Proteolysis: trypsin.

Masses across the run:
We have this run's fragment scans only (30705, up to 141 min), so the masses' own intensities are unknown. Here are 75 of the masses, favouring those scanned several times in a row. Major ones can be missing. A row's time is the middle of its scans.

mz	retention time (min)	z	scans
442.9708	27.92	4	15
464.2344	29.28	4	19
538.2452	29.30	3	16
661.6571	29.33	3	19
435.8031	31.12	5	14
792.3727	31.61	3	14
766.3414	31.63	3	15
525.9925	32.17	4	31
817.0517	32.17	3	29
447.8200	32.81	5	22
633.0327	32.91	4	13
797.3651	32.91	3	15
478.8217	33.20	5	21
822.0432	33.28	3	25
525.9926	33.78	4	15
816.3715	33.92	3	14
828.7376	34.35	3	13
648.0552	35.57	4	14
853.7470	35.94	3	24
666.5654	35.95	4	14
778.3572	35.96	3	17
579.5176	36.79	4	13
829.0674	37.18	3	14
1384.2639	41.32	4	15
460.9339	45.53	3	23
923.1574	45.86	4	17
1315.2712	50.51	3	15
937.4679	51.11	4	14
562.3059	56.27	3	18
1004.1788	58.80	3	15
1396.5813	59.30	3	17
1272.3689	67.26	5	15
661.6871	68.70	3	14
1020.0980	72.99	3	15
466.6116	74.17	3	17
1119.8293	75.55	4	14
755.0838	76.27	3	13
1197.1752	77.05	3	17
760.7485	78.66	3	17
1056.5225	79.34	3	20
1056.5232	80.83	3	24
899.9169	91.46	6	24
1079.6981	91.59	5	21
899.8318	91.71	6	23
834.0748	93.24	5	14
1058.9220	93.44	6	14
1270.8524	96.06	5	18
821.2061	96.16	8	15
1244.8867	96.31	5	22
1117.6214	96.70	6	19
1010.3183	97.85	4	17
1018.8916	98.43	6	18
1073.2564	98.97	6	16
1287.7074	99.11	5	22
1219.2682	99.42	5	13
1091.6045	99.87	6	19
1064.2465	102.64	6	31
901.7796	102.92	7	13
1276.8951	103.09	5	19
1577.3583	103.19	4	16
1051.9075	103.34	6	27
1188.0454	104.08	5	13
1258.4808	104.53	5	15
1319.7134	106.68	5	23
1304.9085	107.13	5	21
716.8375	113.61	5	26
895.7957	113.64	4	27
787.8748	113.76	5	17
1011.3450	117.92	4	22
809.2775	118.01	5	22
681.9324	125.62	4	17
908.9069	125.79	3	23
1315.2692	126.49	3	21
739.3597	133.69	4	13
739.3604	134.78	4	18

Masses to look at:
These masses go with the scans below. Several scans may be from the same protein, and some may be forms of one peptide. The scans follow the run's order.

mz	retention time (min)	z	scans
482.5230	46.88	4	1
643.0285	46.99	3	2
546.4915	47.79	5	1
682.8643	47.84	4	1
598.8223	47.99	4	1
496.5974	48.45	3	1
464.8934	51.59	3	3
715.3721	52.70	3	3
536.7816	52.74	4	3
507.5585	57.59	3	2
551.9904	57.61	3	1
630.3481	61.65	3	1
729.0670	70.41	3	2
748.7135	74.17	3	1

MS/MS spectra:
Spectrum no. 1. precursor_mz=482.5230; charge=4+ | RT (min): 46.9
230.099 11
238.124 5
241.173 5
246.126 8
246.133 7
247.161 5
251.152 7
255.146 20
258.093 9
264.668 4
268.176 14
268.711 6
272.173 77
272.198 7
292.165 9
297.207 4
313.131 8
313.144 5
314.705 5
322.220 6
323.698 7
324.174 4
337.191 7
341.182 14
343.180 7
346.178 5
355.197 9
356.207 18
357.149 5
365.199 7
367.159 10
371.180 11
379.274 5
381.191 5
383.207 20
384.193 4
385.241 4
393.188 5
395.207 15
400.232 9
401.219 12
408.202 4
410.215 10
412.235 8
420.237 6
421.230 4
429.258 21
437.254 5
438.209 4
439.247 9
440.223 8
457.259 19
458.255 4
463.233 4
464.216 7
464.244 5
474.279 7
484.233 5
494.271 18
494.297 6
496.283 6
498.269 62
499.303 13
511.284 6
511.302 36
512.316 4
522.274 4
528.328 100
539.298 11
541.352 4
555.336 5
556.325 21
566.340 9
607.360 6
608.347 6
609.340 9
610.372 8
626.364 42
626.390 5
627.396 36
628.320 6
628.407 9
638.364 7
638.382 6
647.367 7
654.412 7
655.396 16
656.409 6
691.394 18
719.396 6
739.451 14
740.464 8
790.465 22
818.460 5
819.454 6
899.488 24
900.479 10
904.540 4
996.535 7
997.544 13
Putative IDs:
- KRDGVVYLPC[+57.0215]IKPEPR, 0.99
Ions assigned: 272.173: y2 +PR; 401.219: y3 +E; 498.269: y4 +P; 626.364: y5 +K; 739.451: y6 +I; 899.488: y7 +C[+57.0215]; 996.535: y8 +P; 400.232: b3 +KRD; 457.259: b4 +G; 556.325: b5 +V; 655.396: b6 +V; 818.460: b7 +Y; 255.146: y2-NH3; 384.193: y3-NH3; 608.347: y5-H2O; 609.340: y5-NH3; 628.320: y10-NH3(2+); 268.176: b2-NH3; 383.207: b3-NH3; 439.247: b4-H2O; 440.223: b4-NH3; 539.298: b5-NH3; 638.364: b6-NH3; 819.454: b14-H2O(2+); 429.258: a4; 528.328: a5; 627.396: a6; 790.465: a7; 371.180: int(LPC[+57.0215])

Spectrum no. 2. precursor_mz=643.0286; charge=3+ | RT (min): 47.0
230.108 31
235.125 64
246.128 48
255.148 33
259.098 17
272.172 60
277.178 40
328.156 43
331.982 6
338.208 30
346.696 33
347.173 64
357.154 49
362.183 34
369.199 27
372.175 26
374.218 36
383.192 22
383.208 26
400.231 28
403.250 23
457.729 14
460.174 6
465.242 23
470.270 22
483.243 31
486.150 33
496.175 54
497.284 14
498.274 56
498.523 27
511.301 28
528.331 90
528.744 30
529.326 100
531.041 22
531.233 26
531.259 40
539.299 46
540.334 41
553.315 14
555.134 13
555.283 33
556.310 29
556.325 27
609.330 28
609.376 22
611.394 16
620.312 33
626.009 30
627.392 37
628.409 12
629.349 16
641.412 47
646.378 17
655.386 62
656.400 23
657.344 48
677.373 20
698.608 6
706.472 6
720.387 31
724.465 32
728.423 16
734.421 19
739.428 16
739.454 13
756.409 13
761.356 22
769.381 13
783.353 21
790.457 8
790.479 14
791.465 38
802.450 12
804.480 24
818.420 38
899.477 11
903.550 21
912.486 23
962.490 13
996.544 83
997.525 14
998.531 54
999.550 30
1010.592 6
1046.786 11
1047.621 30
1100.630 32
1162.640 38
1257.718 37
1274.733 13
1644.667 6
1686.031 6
Same neutral mass as scan 1, at another charge and at about the same time. Recurring here: scan 1's b3, b5, b6, y2, y4, y6, y7 and y8.
Putative IDs:
- KRDGVVYLPC[+57.0215]IKPEPR, 0.99
Ions assigned: 272.172: y2 +PR; 498.274: y4 +PE; 739.454: y6 +IK; 899.477: y7 +C[+57.0215]; 996.544: y8 +P; 400.231: b3 +KRD; 556.325: b5 +GV; 655.386: b6 +V; 255.148: y2-NH3; 609.330: y5-NH3; 677.373: y11-H2O(2+); 383.208: b3-NH3; 539.299: b5-NH3; 1010.592: b9-H2O; 528.331: a5

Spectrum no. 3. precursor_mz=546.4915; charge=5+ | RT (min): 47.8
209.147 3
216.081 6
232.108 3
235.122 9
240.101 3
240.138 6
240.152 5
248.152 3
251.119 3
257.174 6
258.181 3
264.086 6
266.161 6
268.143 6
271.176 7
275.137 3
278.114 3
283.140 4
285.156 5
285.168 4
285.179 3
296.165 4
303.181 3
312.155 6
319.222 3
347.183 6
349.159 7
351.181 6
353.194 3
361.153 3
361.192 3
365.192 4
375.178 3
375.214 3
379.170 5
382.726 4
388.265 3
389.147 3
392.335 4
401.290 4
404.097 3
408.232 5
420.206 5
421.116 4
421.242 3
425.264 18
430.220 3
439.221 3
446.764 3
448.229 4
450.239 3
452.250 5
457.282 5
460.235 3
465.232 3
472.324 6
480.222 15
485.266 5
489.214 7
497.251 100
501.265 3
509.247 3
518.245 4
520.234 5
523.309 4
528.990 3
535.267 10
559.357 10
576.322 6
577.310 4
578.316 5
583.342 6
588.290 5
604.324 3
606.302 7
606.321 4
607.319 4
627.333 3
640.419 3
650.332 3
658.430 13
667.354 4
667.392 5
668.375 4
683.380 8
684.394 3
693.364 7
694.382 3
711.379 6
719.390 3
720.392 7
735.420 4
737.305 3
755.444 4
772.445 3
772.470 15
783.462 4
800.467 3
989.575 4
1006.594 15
Putative IDs:
- RQPDLTVC[+57.0215]MEQVHKPHNVSAIIR, 0.90
Ions assigned: 401.290: y3 +IIR; 472.324: y4 +A; 559.357: y5 +S; 658.430: y6 +V; 772.470: y7 +N; 1006.594: y9 +PH; 285.168: b2 +RQ; 497.251: b4 +PD; 711.379: b6 +LT; 271.176: y2-NH3; 640.419: y6-H2O; 755.444: y7-NH3; 268.143: b2-NH3; 365.192: b3-NH3; 480.222: b4-NH3; 693.364: b6-H2O; 347.183: b6-H2O(2+); 257.174: a2; 351.181: int(HNV); 361.153: int(TVC[+57.0215]); 389.147: int(MEQ); 448.229: int(PHNV); 535.267: int(PHNVS); 606.302: int(PHNVSA)

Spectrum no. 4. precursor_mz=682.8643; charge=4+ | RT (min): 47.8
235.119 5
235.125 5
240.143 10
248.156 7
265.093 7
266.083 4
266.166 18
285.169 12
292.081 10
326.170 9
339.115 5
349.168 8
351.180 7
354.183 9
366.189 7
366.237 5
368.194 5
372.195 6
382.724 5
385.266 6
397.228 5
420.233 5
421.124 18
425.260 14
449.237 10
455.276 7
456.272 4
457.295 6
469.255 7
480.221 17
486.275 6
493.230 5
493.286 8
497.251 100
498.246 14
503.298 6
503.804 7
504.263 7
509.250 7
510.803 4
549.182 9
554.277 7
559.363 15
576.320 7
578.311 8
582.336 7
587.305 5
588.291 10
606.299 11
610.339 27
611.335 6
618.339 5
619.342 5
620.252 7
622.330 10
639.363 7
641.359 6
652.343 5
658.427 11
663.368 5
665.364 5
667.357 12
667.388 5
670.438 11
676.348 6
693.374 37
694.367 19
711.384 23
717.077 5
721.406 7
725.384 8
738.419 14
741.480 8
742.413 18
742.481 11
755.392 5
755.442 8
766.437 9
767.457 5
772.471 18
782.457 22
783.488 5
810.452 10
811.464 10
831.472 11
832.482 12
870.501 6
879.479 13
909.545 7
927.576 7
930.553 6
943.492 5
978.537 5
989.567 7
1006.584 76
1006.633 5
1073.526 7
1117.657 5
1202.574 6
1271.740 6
Same neutral mass as scan 3, in a different charge state and at about the same time. Recurring here: scan 3's b2, b4, b6, y5, y6, y7 and y9.
Putative IDs:
- RQPDLTVC[+57.0215]MEQVHKPHNVSAIIR, 0.99
Ions assigned: 559.363: y5; 658.427: y6 +V; 772.471: y7 +N; 909.545: y8 +H; 455.276: y8(2+); 1006.584: y9 +P; 503.804: y9(2+); 1271.740: y11 +HK; 285.169: b2 +RQ; 497.251: b4 +PD; 610.339: b5 +L; 711.384: b6 +T; 810.452: b7 +V; 755.442: y7-NH3; 989.567: y9-NH3; 1117.657: y10-NH3; 480.221: b4-NH3; 693.374: b6-H2O; 694.367: b6-NH3; 469.255: a4; 582.336: a5; 782.457: a7; 351.180: int(HNV); 421.124: int(C[+57.0215]ME); 549.182: int(C[+57.0215]MEQ); 606.299: int(PHNVSA)

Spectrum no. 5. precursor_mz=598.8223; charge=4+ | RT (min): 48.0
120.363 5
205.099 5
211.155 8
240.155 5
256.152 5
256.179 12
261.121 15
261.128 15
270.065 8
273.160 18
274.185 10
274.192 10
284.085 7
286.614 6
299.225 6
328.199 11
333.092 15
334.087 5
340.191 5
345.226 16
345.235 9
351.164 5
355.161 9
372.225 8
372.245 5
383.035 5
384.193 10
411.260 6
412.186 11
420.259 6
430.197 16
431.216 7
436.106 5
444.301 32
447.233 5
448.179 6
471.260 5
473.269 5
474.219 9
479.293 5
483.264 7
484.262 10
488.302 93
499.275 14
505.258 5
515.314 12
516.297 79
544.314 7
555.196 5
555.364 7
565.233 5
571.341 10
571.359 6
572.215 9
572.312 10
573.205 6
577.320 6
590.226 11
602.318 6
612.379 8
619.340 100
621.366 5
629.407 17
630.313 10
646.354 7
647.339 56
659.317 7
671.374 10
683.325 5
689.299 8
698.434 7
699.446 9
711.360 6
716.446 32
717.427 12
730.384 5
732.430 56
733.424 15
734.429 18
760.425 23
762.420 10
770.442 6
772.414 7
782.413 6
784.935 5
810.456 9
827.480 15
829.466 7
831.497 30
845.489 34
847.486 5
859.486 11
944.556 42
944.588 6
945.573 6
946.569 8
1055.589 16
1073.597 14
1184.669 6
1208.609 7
Putative IDs:
- RVPYMLVC[+57.0215]GDKEVESGKVAVR, 0.99
Ions assigned: 274.185: y2 +VR; 345.226: y3 +A; 444.301: y4 +V; 629.407: y6 +GK; 716.446: y7 +S; 845.489: y8 +E; 944.556: y9 +V; 1073.597: y10 +E; 256.179: b2 +RV; 516.297: b4 +PY; 647.339: b5 +M; 760.425: b6 +L; 859.486: b7 +V; 328.199: y3-NH3; 555.364: y5-NH3; 612.379: y6-NH3; 698.434: y7-H2O; 827.480: y8-H2O; 1055.589: y10-H2O; 1184.669: y11-NH3; 499.275: b4-NH3; 630.313: b5-NH3; 488.302: a4; 619.340: a5; 732.430: a6; 831.497: a7; 372.225: int(SGKV); 430.197: int(GDKE)

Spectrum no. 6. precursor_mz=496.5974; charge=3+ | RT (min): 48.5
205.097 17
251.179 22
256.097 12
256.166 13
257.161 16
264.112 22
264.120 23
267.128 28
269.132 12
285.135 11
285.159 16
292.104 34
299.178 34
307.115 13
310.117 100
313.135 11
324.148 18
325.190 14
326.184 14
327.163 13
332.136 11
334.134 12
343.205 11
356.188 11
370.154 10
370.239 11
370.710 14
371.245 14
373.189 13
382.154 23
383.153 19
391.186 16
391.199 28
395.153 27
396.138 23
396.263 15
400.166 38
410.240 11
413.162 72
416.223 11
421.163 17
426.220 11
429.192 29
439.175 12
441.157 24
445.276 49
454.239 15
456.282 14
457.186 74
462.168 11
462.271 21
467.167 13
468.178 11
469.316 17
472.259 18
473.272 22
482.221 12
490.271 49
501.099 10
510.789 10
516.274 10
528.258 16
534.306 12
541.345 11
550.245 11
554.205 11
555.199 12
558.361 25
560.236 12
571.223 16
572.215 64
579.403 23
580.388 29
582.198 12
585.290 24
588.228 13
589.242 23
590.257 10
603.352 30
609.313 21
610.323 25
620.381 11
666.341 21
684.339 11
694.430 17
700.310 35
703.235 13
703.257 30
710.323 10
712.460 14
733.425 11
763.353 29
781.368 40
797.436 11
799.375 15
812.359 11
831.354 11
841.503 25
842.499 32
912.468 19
Putative IDs:
- MDGHFDKVLKQAV, 0.90
Ions assigned: 445.276: y4; 558.361: y5 +L; 441.157: b4; 588.228: b5 +F; 703.257: b6 +D; 831.354: b7 +K; 541.345: y5-NH3; 413.162: a4; 560.236: a5

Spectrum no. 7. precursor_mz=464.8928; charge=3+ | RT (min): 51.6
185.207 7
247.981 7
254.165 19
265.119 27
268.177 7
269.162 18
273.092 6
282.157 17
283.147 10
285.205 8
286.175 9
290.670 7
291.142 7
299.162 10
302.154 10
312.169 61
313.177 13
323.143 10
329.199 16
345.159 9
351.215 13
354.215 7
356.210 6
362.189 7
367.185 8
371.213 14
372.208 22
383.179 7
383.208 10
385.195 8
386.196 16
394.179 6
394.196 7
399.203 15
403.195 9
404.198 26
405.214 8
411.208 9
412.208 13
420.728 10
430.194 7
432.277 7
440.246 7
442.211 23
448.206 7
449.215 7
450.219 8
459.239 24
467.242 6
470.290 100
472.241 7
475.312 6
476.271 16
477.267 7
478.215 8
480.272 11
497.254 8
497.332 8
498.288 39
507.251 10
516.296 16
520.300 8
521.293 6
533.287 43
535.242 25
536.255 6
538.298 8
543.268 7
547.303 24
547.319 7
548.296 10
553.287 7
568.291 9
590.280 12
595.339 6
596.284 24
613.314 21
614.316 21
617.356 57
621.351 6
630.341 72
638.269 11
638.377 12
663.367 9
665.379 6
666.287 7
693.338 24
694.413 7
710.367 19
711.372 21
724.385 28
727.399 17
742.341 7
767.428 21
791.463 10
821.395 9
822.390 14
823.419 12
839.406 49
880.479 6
Putative IDs:
- SMKGMMPPGFPGR, 0.99
Ions assigned: 329.199: y3 +PGR; 476.271: y4 +F; 533.287: y5 +G; 630.341: y6 +P; 727.399: y7 +P; 404.198: b4; 535.242: b5 +M; 666.287: b6 +M; 312.169: y3-NH3; 459.239: y4-NH3; 613.314: y6-NH3; 710.367: y7-NH3; 386.196: b4-H2O; 302.154: int(PGF); 383.179: int(MPPG); 448.206: int(MKGM)

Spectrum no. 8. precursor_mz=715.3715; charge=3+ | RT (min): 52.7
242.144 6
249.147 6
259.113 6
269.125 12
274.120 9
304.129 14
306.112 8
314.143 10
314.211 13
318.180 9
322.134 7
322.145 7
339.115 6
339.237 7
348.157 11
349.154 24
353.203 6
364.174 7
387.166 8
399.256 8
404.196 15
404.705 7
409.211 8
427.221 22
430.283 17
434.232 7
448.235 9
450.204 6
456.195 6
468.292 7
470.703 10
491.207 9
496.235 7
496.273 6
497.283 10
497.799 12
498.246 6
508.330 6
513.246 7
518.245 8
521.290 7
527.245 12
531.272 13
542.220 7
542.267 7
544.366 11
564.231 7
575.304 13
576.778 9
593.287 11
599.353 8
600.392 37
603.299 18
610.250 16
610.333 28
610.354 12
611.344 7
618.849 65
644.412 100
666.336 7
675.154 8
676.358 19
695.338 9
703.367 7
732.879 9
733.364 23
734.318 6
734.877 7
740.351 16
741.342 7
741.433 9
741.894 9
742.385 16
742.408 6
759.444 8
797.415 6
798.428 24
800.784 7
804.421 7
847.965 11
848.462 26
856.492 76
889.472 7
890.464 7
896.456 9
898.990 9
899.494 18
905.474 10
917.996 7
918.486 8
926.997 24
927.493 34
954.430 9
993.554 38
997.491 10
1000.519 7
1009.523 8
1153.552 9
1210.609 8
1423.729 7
Putative IDs:
- GAYGTVIMDSRHPDTLLAAR, 0.99
Ions assigned: 430.283: y4; 644.412: y6 +TL; 759.444: y7 +D; 856.492: y8 +P; 993.554: y9 +H; 497.283: y9(2+); 618.849: y11(2+) +SR; 676.358: y12(2+) +D; 741.894: y13(2+) +M; 798.428: y14(2+) +I; 847.965: y15(2+) +V; 926.997: y17(2+) +GT; 349.154: b4; 450.204: b5 +T; 741.433: y7-H2O; 742.408: y7-NH3; 610.333: y11-NH3(2+); 732.879: y13-H2O(2+); 733.364: y13-NH3(2+); 889.472: y16-H2O(2+); 917.996: y17-H2O(2+); 918.486: y17-NH3(2+); 274.120: b3-H2O; 905.474: b17-H2O(2+); 304.129: int(YGT-H2O); 314.211: int(TVI); 322.145: int(YGT); 427.221: int(PDTL); 496.235: int(DSRH); 611.344: int(PDTLLA); 927.493: y17(2+) 13C

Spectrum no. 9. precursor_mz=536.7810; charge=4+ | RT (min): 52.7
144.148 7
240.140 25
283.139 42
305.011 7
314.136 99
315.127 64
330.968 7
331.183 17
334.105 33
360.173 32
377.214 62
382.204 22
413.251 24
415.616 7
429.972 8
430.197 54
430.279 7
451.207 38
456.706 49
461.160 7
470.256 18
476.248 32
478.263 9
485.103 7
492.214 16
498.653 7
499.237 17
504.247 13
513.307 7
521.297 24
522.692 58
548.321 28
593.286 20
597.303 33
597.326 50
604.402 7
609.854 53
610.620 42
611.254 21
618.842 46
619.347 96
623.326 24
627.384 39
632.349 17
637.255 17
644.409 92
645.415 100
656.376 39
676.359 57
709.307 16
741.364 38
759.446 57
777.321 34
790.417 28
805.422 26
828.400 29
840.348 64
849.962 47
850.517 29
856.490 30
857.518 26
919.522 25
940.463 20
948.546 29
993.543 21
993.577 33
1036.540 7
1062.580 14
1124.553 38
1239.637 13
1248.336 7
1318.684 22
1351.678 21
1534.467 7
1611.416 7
The same neutral mass as scan 8, at another charge and at about the same time. The peaks in common include scan 8's y4, y6, y8, y9, y11(2+) and y12(2+).
Putative IDs:
- GAYGTVIMDSRHPDTLLAAR, 0.90
Ions assigned: 430.279: y4; 644.409: y6 +TL; 856.490: y8 +PD; 993.543: y9 +H; 618.842: y11(2+) +SR; 676.359: y12(2+) +D; 413.251: y4-NH3; 627.384: y6-NH3

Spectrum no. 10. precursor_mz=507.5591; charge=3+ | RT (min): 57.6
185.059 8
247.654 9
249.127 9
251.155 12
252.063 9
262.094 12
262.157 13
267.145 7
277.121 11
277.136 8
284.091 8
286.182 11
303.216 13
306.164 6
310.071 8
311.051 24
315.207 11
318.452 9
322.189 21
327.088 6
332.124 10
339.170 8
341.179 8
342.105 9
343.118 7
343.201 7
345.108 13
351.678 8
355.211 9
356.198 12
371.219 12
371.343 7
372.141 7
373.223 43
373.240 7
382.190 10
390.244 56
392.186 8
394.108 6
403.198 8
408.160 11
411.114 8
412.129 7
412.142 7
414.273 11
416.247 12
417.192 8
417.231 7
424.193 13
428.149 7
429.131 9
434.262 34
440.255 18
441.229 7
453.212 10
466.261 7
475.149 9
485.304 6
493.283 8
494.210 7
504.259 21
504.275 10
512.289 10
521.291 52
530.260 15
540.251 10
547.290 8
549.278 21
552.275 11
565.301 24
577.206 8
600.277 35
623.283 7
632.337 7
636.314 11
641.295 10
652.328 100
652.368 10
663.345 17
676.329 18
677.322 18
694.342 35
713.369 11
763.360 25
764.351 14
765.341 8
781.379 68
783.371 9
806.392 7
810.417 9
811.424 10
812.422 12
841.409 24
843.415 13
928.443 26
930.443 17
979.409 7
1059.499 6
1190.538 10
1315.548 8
Putative IDs:
- TNDDFFEMMKRS, 0.99
Ions assigned: 390.244: y3 +KRS; 521.291: y4 +M; 652.328: y5 +M; 781.379: y6 +E; 928.443: y7 +F; 1190.538: y9 +DF; 373.223: y3-NH3; 504.259: y4-NH3; 763.360: y6-H2O; 764.351: y6-NH3; 382.190: y6-H2O(2+); 428.149: b4-H2O; 429.131: b4-NH3; 345.108: int(NDD); 408.160: int(FEM); 416.247: int(MKR); 547.290: int(MMKR)

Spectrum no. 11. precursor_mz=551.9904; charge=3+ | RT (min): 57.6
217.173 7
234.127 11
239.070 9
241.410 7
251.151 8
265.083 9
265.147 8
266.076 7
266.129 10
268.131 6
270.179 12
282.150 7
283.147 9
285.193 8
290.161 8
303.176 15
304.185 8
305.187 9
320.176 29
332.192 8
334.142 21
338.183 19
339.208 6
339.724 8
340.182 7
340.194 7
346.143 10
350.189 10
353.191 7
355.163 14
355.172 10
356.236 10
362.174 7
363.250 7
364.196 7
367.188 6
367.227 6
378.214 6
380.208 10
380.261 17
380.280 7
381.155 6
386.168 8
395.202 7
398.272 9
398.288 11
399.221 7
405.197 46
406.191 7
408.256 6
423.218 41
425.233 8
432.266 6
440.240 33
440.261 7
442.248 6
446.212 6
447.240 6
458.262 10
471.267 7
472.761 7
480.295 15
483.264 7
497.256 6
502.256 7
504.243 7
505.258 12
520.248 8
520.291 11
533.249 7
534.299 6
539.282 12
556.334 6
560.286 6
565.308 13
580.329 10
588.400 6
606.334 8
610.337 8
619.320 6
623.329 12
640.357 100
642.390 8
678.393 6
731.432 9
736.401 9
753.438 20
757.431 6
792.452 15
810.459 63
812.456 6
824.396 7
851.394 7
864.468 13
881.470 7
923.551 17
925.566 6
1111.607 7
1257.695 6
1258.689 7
Putative IDs:
- VGKIFADLGISLHGAR, 0.99
Ions assigned: 303.176: y3 +GAR; 440.240: y4 +H; 640.357: y6 +SL; 753.438: y7 +I; 810.459: y8 +G; 923.551: y9 +L; 285.193: b3 +VGK; 398.272: b4 +I; 423.218: y4-NH3; 623.329: y6-NH3; 736.401: y7-NH3; 792.452: y8-H2O; 380.261: b4-H2O; 442.248: b9-H2O(2+); 334.142: int(FAD); 338.183: int(SLH); 395.202: int(SLHG)

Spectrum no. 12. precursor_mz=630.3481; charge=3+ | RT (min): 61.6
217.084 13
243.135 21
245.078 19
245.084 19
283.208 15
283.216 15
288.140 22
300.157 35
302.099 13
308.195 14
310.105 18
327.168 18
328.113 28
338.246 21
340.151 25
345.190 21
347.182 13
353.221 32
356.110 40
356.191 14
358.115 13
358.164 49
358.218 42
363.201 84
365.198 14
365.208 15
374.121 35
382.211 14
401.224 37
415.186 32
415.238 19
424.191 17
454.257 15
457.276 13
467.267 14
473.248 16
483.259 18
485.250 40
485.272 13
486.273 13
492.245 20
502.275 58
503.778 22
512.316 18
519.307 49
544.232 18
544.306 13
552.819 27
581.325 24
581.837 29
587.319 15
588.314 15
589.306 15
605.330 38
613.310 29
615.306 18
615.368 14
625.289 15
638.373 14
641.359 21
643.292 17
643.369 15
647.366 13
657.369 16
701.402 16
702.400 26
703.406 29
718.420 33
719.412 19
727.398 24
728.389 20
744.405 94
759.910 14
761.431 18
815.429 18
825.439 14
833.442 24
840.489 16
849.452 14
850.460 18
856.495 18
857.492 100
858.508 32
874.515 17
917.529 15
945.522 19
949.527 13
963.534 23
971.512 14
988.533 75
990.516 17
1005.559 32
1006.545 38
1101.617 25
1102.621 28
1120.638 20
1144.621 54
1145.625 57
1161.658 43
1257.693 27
Putative IDs:
- KLEDELGVMLLERTSR, 0.99
Ions assigned: 363.201: y3 +TSR; 519.307: y4 +R; 761.431: y6 +LE; 874.515: y7 +L; 1005.559: y8 +M; 552.819: y9(2+) +V; 1161.658: y10 +G; 581.325: y10(2+); 702.400: y12(2+) +EL; 759.910: y13(2+) +D; 615.306: b5; 728.389: b6 +L; 345.190: y3-H2O; 502.275: y4-NH3; 744.405: y6-NH3; 856.495: y7-H2O; 857.492: y7-NH3; 988.533: y8-NH3; 544.306: y9-NH3(2+); 1144.621: y10-NH3; 1257.693: y11-NH3; 815.429: y14-H2O(2+); 353.221: b3-H2O; 356.191: b6-NH3(2+); 849.452: b15-NH3(2+); 288.140: int(GVM); 300.157: int(ELG); 340.151: int(LED-H2O); 356.110: int(EDE-H2O); 358.164: int(LED); 358.218: int(MLL); 374.121: int(EDE); 401.224: int(LGVM); 415.186: int(DELG); 1145.625: y10-NH3 13C

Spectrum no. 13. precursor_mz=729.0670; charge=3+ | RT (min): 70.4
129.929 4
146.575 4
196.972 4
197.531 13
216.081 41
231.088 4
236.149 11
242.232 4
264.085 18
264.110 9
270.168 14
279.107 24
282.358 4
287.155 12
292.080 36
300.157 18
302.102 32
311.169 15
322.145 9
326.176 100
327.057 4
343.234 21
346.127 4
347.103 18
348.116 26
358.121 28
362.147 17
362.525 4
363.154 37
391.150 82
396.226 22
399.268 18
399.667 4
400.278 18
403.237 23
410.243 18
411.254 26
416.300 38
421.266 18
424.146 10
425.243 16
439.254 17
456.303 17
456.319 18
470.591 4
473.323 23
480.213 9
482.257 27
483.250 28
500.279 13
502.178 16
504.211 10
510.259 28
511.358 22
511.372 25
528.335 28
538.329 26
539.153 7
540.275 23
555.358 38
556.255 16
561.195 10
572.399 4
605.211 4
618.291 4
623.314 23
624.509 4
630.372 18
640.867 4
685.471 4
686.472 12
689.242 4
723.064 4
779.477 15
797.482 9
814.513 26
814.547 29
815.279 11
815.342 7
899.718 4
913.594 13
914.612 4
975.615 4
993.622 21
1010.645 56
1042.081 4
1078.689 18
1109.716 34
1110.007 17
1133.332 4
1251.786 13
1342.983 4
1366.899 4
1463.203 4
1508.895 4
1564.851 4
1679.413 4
Putative IDs:
- C[+57.0215]MVIGEDLGTVPVEIVGKLR, 0.99
Ions assigned: 416.300: y3 +KLR; 473.323: y4 +G; 572.399: y5 +V; 685.471: y6 +I; 343.234: y6(2+); 814.513: y7 +E; 913.594: y8 +V; 1010.645: y9 +P; 1109.716: y10 +V; 555.358: y10(2+); 292.080: b2 +C[+57.0215]M; 391.150: b3 +V; 399.268: y3-NH3; 456.303: y4-NH3; 797.482: y7-NH3; 993.622: y9-NH3; 264.085: a2; 363.154: a3; 723.064: p-H2O(3+); 300.157: int(IGE); 302.102: int(GED); 326.176: int(PVE); 425.243: int(VPVE); 538.329: int(PVEIV)

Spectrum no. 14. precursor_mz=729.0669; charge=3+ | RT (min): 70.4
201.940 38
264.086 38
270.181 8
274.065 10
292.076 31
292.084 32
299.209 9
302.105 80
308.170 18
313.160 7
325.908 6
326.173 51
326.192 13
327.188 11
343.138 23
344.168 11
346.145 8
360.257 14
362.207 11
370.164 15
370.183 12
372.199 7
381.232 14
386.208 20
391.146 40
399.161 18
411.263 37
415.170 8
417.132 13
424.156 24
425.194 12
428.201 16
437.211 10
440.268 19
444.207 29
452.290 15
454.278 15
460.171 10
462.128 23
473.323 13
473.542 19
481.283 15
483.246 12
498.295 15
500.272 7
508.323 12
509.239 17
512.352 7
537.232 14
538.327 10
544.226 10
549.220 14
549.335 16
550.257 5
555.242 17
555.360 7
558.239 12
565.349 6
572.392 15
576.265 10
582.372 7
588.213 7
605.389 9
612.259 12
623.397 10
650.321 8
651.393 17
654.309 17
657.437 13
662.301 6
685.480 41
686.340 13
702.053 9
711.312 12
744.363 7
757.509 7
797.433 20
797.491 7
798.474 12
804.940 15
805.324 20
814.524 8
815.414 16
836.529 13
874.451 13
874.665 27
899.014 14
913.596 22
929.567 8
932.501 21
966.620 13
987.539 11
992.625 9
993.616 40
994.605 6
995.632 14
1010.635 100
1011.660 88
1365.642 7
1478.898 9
The same precursor as scan 13 and at about the same time. Recurring here: scan 13's b3, y4, y5, y6, y7, y8, y9 and y10(2+).
Putative IDs:
- C[+57.0215]MVIGEDLGTVPVEIVGKLR, 0.99
Ions assigned: 473.323: y4; 572.392: y5 +V; 685.480: y6 +I; 814.524: y7 +E; 913.596: y8 +V; 1010.635: y9 +P; 555.360: y10(2+) +V; 292.076: b2 +C[+57.0215]M; 391.146: b3 +V; 805.324: b7; 797.491: y7-NH3; 992.625: y9-H2O; 993.616: y9-NH3; 274.065: b2-H2O; 264.086: a2; 270.181: int(VIG); 299.209: int(GKL); 326.173: int(PVE); 538.327: int(PVEIV)

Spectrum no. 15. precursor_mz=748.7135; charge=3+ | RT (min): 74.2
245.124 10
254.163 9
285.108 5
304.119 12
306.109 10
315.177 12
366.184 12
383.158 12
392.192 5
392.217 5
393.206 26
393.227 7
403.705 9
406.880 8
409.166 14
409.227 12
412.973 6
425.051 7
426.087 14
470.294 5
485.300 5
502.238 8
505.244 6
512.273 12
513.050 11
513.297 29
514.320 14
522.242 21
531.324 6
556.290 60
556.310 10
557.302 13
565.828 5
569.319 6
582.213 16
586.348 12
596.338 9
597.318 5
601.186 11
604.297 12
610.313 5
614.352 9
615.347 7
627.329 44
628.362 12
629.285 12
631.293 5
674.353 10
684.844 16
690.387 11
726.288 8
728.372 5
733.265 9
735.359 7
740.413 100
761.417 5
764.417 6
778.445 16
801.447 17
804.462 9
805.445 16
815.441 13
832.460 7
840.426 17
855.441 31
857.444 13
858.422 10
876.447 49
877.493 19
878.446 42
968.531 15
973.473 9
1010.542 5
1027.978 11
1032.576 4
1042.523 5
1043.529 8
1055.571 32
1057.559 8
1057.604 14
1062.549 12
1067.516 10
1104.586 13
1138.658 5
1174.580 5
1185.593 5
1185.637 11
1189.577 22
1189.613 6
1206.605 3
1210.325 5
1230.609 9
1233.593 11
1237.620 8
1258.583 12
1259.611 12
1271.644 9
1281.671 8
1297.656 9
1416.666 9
Putative IDs:
- ARVWTFDPSESIDIAFFSR, 0.99
Ions assigned: 409.227: y3 +FSR; 556.290: y4 +F; 627.329: y5 +A; 740.413: y6 +I; 855.441: y7 +D; 968.531: y8 +I; 1055.571: y9 +S; 1271.644: y11 +SE; 684.844: y12(2+) +P; 513.297: b4; 614.352: b5 +T; 761.417: b6 +F; 876.447: b7 +D; 973.473: b8 +P; 1189.577: b10 +SE; 245.124: y2-NH3; 392.192: y3-NH3; 610.313: y5-NH3; 596.338: b5-H2O; 597.318: b5-NH3; 858.422: b7-H2O; 1042.523: b9-H2O; 522.242: b9-NH3(2+); 1258.583: b11-H2O; 485.300: a4; 586.348: a5; 304.119: int(SES); 366.184: int(AFF); 629.285: int(PSESID)

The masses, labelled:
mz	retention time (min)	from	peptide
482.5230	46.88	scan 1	KRDGVVYLPC[+57.0215]IKPEPR
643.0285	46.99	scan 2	KRDGVVYLPC[+57.0215]IKPEPR
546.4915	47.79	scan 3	RQPDLTVC[+57.0215]MEQVHKPHNVSAIIR
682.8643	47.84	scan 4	RQPDLTVC[+57.0215]MEQVHKPHNVSAIIR
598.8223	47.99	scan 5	RVPYMLVC[+57.0215]GDKEVESGKVAVR
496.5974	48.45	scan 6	MDGHFDKVLKQAV
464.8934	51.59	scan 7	SMKGMMPPGFPGR
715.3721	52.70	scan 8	GAYGTVIMDSRHPDTLLAAR
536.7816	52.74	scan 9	GAYGTVIMDSRHPDTLLAAR
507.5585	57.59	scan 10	TNDDFFEMMKRS
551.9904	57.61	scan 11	VGKIFADLGISLHGAR
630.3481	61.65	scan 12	KLEDELGVMLLERTSR
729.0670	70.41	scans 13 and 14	C[+57.0215]MVIGEDLGTVPVEIVGKLR
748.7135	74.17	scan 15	ARVWTFDPSESIDIAFFSR